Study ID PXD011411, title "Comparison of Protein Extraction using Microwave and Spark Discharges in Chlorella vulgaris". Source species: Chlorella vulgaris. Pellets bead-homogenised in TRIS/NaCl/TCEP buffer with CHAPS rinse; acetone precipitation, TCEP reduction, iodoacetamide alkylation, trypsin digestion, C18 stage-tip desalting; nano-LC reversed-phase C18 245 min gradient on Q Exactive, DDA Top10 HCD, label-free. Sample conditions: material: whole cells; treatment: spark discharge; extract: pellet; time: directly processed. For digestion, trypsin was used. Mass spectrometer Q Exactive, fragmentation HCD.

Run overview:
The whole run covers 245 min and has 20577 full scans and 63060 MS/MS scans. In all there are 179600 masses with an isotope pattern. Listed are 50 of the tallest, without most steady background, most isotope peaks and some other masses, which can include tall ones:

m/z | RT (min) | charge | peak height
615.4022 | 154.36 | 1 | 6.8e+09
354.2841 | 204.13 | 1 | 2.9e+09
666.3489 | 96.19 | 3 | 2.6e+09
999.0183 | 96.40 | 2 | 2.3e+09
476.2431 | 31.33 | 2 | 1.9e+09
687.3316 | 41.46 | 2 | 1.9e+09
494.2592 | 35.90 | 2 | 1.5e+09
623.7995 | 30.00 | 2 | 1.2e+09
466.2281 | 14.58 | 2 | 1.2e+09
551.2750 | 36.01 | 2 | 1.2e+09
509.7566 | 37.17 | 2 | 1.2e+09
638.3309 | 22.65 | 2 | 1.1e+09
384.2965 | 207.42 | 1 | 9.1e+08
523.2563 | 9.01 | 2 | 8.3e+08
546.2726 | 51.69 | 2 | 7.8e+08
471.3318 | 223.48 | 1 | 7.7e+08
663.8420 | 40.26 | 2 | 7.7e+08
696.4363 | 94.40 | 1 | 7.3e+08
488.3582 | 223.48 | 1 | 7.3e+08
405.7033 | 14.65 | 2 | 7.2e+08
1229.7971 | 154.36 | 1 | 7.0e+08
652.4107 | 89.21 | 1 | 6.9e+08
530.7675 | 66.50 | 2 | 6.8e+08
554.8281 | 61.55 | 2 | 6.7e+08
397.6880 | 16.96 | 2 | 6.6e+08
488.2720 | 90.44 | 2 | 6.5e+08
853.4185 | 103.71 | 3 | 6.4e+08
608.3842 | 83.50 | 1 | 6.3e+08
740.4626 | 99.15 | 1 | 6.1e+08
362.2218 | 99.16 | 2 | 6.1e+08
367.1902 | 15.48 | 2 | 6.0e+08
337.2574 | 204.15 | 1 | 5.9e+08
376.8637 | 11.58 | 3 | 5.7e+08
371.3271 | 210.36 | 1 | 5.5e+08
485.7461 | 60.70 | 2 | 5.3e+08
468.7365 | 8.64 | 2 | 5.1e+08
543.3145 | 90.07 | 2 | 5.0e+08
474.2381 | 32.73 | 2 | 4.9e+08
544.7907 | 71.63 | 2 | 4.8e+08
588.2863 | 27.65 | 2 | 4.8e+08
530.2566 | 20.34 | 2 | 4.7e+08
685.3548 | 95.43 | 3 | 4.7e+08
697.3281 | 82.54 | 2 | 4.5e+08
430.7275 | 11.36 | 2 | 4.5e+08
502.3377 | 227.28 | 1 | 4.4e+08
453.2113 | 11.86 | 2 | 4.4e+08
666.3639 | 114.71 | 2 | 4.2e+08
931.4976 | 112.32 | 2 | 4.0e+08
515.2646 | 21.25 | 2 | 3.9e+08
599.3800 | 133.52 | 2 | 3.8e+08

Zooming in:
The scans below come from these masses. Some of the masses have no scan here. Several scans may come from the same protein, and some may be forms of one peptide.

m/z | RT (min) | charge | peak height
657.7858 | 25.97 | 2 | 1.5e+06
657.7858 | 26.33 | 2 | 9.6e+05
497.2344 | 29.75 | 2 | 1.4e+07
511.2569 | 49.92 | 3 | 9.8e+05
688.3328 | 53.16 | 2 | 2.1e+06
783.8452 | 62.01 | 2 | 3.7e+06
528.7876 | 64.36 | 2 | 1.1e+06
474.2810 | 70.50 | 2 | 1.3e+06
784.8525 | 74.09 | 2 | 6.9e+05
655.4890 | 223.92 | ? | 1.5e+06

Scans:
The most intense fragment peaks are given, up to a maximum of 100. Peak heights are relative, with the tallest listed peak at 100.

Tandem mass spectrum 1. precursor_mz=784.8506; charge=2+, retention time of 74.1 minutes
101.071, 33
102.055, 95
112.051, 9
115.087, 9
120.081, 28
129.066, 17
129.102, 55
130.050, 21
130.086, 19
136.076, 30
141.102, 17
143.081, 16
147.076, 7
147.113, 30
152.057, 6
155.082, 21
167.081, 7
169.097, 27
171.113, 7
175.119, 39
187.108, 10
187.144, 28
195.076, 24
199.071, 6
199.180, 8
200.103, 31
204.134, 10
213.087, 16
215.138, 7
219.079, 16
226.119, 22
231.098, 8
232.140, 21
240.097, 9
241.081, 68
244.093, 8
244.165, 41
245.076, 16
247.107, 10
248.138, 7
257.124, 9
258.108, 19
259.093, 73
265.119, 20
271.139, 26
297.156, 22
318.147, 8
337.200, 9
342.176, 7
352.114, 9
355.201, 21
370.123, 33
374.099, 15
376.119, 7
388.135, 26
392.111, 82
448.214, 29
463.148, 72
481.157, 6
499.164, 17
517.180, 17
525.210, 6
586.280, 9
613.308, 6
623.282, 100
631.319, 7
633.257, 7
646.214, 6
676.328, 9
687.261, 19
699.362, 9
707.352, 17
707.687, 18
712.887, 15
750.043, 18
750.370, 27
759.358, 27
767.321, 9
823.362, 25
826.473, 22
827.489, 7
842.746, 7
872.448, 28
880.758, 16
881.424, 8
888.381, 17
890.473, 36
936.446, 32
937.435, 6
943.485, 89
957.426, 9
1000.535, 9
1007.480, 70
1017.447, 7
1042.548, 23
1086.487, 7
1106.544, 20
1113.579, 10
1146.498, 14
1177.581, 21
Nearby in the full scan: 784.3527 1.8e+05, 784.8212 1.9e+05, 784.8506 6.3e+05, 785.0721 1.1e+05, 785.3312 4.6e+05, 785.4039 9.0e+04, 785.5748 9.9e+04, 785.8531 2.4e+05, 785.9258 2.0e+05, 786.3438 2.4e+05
Sequence: DEM(ox)AVALM(ox)EVSEGR (near certain, 99%)
Source protein: Ycf3-interacting protein 1, chloroplastic (D9Q98_005794, A0A9D4TMJ5)
Fragment matches: 102.055: imm. E; 175.119: y1; 232.140: y2; 245.076: b2; 318.147: int. M(ox)AV; 374.099: b3-H2O; 392.111: b3; 448.214: y4; 463.148: b4; 633.257: b6; 676.328: y6; 759.358: y7-CH4SO; 823.362: y7; 872.448: y8-CH4SO; 936.446: y8; 943.485: y9-CH4SO; 1007.480: y9; 1042.548: y10-CH4SO; 1106.544: y10; 1177.581: y11

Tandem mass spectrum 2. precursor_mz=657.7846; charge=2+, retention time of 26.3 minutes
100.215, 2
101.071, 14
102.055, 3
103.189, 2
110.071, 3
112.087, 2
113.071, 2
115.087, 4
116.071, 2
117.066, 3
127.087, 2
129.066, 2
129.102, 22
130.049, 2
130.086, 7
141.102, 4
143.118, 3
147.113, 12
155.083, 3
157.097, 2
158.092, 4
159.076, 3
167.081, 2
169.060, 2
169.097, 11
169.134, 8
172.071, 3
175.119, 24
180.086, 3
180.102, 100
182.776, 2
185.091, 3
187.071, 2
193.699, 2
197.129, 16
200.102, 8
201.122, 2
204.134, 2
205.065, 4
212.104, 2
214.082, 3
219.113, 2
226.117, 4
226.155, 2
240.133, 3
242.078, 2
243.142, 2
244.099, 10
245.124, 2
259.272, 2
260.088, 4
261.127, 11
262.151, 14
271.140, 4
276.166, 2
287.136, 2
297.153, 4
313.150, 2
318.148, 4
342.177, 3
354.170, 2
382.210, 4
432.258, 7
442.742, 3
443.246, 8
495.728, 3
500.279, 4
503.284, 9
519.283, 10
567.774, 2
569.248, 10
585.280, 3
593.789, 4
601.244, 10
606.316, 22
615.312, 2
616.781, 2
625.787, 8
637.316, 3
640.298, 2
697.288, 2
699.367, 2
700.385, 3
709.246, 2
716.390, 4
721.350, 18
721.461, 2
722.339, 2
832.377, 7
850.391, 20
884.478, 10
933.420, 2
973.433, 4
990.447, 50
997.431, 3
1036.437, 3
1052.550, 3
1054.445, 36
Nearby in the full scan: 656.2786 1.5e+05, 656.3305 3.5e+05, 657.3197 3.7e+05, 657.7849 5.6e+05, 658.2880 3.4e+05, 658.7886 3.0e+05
Sequence: LM(ox)GM(ox)EDSSGISR (near certain, 99%)
Source protein: Ycf3-interacting protein 1, chloroplastic (D9Q98_005794, A0A9D4TMJ5)
Fragment matches: 102.055: imm. E; 112.087: imm. R-NH3; 158.092: y1-NH3; 175.119: y1; 197.129: b2-CH4SO; 245.124: y2-NH3; 261.127: b2; 262.151: y2; 318.148: b3; 432.258: y4; 519.283: y5; 569.248: y11-CH4SO²⁺; 601.244: y11²⁺; 606.316: y6; 625.787: p-CH4SO²⁺; 709.246: b6; 721.350: y7; 832.377: y8-H2O; 850.391: y8; 933.420: y9-CH4SO; 990.447: y10-CH4SO; 997.431: y9; 1036.437: y10-H2O; 1054.445: y10

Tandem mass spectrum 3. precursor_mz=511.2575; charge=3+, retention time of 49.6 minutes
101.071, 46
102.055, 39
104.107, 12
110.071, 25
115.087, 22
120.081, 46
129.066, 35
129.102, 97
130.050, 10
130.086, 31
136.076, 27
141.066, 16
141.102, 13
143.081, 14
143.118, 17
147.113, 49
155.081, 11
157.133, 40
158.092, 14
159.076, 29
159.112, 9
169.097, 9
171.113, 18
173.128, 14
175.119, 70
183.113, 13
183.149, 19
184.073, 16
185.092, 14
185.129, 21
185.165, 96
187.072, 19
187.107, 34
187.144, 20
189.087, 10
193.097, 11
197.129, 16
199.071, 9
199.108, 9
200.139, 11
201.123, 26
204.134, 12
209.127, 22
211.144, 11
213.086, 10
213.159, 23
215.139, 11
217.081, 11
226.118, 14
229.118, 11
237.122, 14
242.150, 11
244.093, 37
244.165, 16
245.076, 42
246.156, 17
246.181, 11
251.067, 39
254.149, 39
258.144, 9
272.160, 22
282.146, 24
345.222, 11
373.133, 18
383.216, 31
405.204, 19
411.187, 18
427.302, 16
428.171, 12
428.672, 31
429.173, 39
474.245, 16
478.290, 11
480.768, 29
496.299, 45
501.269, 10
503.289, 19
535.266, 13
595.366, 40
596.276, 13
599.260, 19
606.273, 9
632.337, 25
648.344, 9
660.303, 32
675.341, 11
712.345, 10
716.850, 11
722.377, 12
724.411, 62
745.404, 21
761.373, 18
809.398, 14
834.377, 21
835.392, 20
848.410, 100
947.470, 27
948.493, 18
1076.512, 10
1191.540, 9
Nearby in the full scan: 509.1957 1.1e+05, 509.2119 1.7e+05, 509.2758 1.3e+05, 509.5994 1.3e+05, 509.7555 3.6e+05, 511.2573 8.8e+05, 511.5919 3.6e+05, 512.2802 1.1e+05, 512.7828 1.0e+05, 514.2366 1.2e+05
Sequence: VLGADEVSEEEAKR (near certain, 99%)
Source protein: Ycf3-interacting protein 1, chloroplastic (D9Q98_005794, A0A9D4TMJ5)
Fragment matches: 102.055: imm. E; 158.092: y1-NH3; 175.119: y1; 185.165: a2; 213.159: b2; 242.150: int. LGA; 244.093: int. GAD; 373.133: int. GADE; 474.245: y8²⁺; 503.289: y4; 596.276: y10²⁺; 632.337: y5; 660.303: y12²⁺; 716.850: y13²⁺; 761.373: y6; 848.410: y7; 947.470: y8; 1076.512: y9; 1191.540: y10

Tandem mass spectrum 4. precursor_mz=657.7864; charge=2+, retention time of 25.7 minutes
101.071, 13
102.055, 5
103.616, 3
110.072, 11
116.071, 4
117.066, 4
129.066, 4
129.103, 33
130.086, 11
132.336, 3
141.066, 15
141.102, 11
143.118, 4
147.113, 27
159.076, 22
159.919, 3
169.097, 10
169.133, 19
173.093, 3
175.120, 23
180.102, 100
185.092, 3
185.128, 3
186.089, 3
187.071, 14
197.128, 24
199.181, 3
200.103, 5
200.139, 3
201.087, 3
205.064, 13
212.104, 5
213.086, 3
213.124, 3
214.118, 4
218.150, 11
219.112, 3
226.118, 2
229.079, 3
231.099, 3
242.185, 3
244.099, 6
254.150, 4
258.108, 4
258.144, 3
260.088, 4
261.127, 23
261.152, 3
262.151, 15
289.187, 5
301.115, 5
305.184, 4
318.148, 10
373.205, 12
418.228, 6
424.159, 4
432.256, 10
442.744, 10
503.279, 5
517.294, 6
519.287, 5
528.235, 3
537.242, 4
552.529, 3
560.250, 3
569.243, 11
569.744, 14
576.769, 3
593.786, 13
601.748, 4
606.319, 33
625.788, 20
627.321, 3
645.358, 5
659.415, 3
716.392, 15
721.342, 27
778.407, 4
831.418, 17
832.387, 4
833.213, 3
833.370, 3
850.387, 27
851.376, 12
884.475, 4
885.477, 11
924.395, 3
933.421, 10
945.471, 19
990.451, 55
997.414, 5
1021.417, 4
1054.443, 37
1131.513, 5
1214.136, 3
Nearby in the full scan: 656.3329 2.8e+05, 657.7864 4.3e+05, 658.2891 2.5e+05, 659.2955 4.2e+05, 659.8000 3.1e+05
The same precursor as scan 2. The peaks in common include that scan's y2, y4, y5, y6, y7, y8, y9 and y10.
Sequence: LM(ox)GM(ox)EDSSGISR (near certain, 99%)
Source protein: Ycf3-interacting protein 1, chloroplastic (D9Q98_005794, A0A9D4TMJ5)
Fragment matches: 102.055: imm. E; 175.120: y1; 197.128: b2-CH4SO; 254.150: b3-CH4SO; 258.144: int. SGI; 261.127: b2; 262.151: y2; 318.148: b3; 432.256: y4; 519.287: y5; 606.319: y6; 625.788: p-CH4SO²⁺; 721.342: y7; 832.387: y8-H2O; 833.370: y8-NH3; 850.387: y8; 933.421: y9-CH4SO; 990.451: y10-CH4SO; 997.414: y9; 1054.443: y10

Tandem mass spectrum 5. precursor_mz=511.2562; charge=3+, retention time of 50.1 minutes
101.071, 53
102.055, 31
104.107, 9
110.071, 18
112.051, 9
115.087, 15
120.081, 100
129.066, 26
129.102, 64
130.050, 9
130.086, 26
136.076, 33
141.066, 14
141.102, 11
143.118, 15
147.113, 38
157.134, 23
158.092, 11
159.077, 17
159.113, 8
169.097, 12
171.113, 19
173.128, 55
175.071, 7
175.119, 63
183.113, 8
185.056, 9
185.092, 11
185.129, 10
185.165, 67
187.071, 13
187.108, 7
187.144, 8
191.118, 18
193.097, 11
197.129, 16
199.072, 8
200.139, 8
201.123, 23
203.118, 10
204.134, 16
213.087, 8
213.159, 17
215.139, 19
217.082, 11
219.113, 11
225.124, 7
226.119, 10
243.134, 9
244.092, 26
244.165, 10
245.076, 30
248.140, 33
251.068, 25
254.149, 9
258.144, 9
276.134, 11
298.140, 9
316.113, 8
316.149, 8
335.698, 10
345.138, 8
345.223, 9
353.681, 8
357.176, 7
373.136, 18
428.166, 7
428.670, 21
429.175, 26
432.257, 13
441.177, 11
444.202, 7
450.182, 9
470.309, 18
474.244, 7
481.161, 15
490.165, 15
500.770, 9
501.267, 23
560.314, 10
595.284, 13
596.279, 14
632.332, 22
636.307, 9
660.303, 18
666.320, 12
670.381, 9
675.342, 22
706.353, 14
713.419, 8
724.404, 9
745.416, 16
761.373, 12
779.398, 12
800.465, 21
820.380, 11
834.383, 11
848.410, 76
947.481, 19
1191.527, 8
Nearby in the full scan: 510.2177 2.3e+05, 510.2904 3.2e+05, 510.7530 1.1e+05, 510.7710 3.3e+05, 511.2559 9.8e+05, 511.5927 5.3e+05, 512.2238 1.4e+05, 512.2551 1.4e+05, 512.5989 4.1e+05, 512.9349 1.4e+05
The same precursor as scan 3. The peaks in common include that scan's y5, y6, y7, y8, y8²⁺, y10, y10²⁺ and y12²⁺.
Sequence: VLGADEVSEEEAKR (near certain, 99%)
Source protein: Ycf3-interacting protein 1, chloroplastic (D9Q98_005794, A0A9D4TMJ5)
Fragment matches: 102.055: imm. E; 158.092: y1-NH3; 175.119: y1; 185.165: a2; 213.159: b2; 474.244: y8²⁺; 596.279: y10²⁺; 632.332: y5; 660.303: y12²⁺; 761.373: y6; 848.410: y7; 947.481: y8; 1191.527: y10

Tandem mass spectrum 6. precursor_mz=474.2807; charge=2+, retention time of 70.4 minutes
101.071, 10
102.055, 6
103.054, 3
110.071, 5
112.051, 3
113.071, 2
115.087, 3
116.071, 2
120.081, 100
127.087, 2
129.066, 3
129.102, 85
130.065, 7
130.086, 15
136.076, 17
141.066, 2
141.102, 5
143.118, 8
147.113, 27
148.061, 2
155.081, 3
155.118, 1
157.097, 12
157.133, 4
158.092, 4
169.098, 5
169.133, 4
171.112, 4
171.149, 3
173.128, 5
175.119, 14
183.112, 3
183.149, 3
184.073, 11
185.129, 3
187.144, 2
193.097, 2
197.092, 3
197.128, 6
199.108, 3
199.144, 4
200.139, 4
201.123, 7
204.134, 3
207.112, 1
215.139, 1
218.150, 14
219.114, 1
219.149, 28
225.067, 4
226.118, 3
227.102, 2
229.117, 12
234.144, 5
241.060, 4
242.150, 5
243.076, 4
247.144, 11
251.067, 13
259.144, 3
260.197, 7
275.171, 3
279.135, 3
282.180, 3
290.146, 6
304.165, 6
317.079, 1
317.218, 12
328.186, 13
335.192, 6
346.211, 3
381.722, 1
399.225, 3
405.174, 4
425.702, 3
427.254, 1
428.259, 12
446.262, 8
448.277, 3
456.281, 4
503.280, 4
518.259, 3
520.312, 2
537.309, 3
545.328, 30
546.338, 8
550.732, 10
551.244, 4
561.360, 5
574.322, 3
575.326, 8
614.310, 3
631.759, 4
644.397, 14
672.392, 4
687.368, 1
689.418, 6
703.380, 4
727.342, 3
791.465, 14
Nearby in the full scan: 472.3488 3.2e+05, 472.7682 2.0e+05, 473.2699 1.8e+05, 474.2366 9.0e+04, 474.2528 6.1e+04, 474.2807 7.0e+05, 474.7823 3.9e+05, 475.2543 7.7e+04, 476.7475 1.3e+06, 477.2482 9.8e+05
Sequence: GVFVVEVAK (near certain, 99%)
Source protein: PDZ domain-containing protein (D9Q98_006788, A0A9D4YU62)
Fragment matches: 102.055: imm. E; 120.081: imm. F; 129.102: a2; 130.086: y1-NH3; 143.118: int. VA-CO; 147.113: y1; 157.097: b2; 171.112: int. VA; 171.149: int. VV-CO; 199.144: int. VV; 200.139: y2-H2O; 201.123: y2-NH3; 218.150: y2; 219.149: int. VF-CO; 229.117: int. VE; 247.144: int. VF; 304.165: b3; 317.218: y3; 328.186: int. VVE; 346.211: int. VFV; 399.225: int. VEVA; 427.254: int. VVEV; 446.262: y4; 545.328: y5; 644.397: y6; 791.465: y7

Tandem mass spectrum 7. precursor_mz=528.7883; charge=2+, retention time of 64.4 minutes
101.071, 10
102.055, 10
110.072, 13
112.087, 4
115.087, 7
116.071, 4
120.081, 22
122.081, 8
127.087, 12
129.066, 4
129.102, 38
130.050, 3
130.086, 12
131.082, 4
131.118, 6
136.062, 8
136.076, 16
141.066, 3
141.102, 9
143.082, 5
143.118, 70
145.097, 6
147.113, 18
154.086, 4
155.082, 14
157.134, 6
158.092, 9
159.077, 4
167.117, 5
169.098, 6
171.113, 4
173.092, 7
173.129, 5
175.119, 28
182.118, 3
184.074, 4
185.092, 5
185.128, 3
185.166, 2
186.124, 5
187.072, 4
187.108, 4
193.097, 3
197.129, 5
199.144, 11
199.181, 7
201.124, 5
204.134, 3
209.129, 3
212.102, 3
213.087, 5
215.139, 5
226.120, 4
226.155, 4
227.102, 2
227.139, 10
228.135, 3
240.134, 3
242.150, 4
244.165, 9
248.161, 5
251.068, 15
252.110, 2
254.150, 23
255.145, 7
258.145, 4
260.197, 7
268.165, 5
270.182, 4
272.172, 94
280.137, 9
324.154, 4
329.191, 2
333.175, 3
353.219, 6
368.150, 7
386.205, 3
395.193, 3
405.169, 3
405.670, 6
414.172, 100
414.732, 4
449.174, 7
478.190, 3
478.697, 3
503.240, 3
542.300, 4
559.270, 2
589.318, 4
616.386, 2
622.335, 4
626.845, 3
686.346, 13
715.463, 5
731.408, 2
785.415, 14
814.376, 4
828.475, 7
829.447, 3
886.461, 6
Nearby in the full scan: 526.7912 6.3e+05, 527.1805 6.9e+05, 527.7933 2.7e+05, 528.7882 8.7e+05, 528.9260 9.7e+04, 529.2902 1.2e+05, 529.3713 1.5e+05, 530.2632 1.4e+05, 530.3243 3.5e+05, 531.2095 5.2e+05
Sequence: (cam)-LTVGIEDPR (very likely, 90%)
Source protein: Ycf3-interacting protein 1, chloroplastic (D9Q98_005794, A0A9D4TMJ5)
Fragment matches: 102.055: imm. E; 112.087: imm. R-NH3; 143.118: a1; 158.092: y1-NH3; 171.113: b1; 175.119: y1; 240.134: int. TVG-H2O; 244.165: a2; 254.150: b2-H2O; 255.145: y2-NH3; 258.145: int. TVG; 270.182: int. VGI; 272.172: y2; 353.219: b3-H2O; 686.346: y6; 785.415: b7; 886.461: y8

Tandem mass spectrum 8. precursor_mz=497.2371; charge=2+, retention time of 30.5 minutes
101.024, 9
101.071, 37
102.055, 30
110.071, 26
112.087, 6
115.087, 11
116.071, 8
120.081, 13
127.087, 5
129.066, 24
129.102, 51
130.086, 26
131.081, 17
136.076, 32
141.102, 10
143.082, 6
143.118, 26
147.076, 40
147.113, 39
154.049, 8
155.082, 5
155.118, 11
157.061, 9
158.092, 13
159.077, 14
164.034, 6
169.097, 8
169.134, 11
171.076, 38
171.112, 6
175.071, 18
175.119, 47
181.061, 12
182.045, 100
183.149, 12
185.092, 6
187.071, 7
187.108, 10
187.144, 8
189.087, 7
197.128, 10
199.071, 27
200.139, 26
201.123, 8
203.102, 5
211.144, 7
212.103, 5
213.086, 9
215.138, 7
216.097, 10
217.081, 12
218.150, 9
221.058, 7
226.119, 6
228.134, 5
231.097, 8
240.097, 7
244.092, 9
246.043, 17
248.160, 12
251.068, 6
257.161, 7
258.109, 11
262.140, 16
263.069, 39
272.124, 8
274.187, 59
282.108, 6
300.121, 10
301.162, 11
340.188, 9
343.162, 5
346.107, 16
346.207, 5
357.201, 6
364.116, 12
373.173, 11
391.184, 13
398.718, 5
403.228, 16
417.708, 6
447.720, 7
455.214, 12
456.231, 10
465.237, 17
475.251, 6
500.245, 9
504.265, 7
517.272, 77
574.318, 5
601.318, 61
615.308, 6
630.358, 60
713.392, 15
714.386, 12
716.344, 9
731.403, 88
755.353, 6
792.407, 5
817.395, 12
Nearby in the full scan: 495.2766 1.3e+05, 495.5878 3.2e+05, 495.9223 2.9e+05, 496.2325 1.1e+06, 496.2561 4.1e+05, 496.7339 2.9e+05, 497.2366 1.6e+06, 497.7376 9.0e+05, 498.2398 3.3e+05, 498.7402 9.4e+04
Sequence: DM(ox)TLNEVR (near certain, 99%)
Source protein: Ycf3-interacting protein 1, chloroplastic (D9Q98_005794, A0A9D4TMJ5)
Fragment matches: 102.055: imm. E; 112.087: imm. R-NH3; 158.092: y1-NH3; 175.119: y1; 199.071: b2-CH4SO; 257.161: y2-NH3; 263.069: b2; 274.187: y2; 300.121: b3-CH4SO; 343.162: int. NEV; 346.107: b3-H2O; 357.201: y6-H2O²⁺; 364.116: b3; 403.228: y3; 465.237: p-CH4SO²⁺; 500.245: y4-NH3; 517.272: y4; 630.358: y5; 713.392: y6-H2O; 731.403: y6; 755.353: b7-CH4SO
Probable second peptide in the scan: SSTDPLEDK, 2+, precursor 496.23. Ions: 147.113: y1; 175.071: b2; 262.140: y2; 391.184: y3; 504.265: y4; 601.318: y5; 716.344: y6; 817.395: y7

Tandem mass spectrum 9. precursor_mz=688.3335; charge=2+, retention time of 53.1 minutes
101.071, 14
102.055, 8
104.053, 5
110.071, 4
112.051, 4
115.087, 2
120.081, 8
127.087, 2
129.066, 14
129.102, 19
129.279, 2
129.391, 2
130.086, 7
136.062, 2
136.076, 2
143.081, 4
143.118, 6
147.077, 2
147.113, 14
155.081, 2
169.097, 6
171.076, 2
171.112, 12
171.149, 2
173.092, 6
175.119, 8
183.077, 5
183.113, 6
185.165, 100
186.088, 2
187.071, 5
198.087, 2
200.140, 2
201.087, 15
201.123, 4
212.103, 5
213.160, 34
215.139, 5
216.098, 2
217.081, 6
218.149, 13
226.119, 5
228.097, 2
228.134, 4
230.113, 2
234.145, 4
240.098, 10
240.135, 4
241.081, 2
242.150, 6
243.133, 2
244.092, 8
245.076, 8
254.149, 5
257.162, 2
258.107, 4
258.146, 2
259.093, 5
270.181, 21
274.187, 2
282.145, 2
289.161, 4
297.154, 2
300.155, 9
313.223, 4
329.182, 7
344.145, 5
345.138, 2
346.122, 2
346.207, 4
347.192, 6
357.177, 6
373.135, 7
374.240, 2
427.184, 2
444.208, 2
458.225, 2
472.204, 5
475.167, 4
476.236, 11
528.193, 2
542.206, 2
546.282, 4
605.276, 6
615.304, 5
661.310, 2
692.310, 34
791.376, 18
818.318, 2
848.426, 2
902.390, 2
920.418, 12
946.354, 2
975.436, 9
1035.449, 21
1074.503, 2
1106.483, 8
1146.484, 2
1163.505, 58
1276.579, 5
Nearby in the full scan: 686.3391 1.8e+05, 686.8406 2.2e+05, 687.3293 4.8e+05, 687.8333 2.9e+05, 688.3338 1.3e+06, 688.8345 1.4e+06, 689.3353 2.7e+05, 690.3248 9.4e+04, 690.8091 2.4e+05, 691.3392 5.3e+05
Against scan 5, the neutral mass is about 156.09 Da lighter. Recurring here: that scan's b2. Moved by the same mass: that scan's y5 to 476.236 (y4 here), y6 to 605.276 (y5 here), y7 to 692.310 (y6 here), y8 to 791.376 (y7 here), y10 to 1035.449 (y9 here).
Sequence: VLGADEVSEEEAK (near certain, 99%)
Source protein: Ycf3-interacting protein 1, chloroplastic (D9Q98_005794, A0A9D4TMJ5)
Fragment matches: 101.071: int. GA-CO; 102.055: imm. E; 129.066: int. GA; 129.102: y1-H2O; 130.086: y1-NH3; 143.118: int. LG-CO; 147.113: y1; 171.112: int. LG; 185.165: a2; 187.071: int. AD; 200.140: y2-H2O; 201.123: y2-NH3; 213.160: b2; 217.081: int. SE; 218.149: y2; 241.081: int. EE-H2O; 242.150: int. LGA; 244.092: int. GAD; 245.076: int. DE; 259.093: int. EE; 270.181: b3; 329.182: y3-H2O; 344.145: int. DEV; 346.122: int. SEE; 347.192: y3; 357.177: int. LGAD; 373.135: int. GADE; 458.225: y4-H2O; 475.167: int. SEEE; 476.236: y4; 605.276: y5; 692.310: y6; 791.376: y7; 920.418: y8; 1035.449: y9; 1106.483: y10; 1146.484: y11-NH3; 1163.505: y11; 1276.579: y12
Probable second peptide in the scan: EAVVGAADDAEGAAK, 2+, precursor 687.33. Ions: 201.087: b2; 300.155: b3; 346.207: y4; 661.310: y7; 975.436: y11; 1074.503: y12

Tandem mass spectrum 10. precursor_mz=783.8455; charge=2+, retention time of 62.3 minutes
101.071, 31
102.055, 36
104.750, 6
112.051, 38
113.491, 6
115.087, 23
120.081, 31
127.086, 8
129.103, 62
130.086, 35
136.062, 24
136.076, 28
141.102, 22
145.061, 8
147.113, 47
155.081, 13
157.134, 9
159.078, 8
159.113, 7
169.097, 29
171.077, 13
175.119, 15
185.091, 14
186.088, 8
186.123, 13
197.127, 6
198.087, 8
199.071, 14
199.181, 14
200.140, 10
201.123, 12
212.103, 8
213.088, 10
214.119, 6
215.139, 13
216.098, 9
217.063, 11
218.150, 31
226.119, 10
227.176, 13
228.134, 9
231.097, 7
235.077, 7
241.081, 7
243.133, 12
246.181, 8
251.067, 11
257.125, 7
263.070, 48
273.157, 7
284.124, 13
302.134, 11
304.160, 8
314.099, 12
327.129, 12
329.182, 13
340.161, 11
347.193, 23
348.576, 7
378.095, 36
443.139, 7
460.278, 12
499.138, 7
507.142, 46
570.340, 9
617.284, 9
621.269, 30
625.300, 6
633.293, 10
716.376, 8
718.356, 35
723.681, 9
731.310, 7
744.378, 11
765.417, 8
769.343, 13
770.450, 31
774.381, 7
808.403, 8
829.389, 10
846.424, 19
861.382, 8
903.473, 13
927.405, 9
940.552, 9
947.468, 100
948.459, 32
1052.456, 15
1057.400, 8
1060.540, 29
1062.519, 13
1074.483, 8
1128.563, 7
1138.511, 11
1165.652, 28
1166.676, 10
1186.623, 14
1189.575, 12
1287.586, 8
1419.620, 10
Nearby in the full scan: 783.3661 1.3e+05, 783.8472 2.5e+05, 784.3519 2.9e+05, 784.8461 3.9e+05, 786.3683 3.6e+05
Sequence: M(ox)DDELTQEELEAK (near certain, 99%)
Source protein: Ycf3-interacting protein 1, chloroplastic (D9Q98_005794, A0A9D4TMJ5)
Fragment matches: 101.071: imm. Q; 102.055: imm. E; 129.103: y1-H2O; 130.086: y1-NH3; 147.113: y1; 199.071: b2-CH4SO; 200.140: y2-H2O; 201.123: y2-NH3; 218.150: y2; 235.077: a2; 263.070: b2; 314.099: b3-CH4SO; 329.182: y3-H2O; 347.193: y3; 378.095: b3; 443.139: b4-CH4SO; 460.278: y4; 507.142: b4; 718.356: y6; 829.389: y7-NH3; 846.424: y7; 947.468: y8; 1060.540: y9; 1287.586: y11-NH3

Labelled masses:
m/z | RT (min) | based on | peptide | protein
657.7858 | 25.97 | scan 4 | LM(ox)GM(ox)EDSSGISR | Ycf3-interacting protein 1, chloroplastic (A0A9D4TMJ5)
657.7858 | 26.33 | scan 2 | LM(ox)GM(ox)EDSSGISR | Ycf3-interacting protein 1, chloroplastic (A0A9D4TMJ5)
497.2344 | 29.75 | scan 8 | DM(ox)TLNEVR | Ycf3-interacting protein 1, chloroplastic (A0A9D4TMJ5)
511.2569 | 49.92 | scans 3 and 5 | VLGADEVSEEEAKR | Ycf3-interacting protein 1, chloroplastic (A0A9D4TMJ5)
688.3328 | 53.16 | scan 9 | VLGADEVSEEEAK | Ycf3-interacting protein 1, chloroplastic (A0A9D4TMJ5)
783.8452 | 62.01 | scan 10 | M(ox)DDELTQEELEAK | Ycf3-interacting protein 1, chloroplastic (A0A9D4TMJ5)
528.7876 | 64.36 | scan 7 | (cam)-LTVGIEDPR | Ycf3-interacting protein 1, chloroplastic (A0A9D4TMJ5)
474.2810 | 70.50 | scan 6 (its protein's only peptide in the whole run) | GVFVVEVAK | PDZ domain-containing protein (A0A9D4YU62) (rests on one peptide)
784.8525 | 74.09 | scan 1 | DEM(ox)AVALM(ox)EVSEGR | Ycf3-interacting protein 1, chloroplastic (A0A9D4TMJ5)
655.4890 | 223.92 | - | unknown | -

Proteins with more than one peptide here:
- Scans 1, 2, 3, 4, 5, 7, 8, 9 and 10: 7 peptides of Ycf3-interacting protein 1, chloroplastic (D9Q98_005794, A0A9D4TMJ5). These scans cover residues 51-63, 88-101, 118-134 and 140-165 of its 279 residues.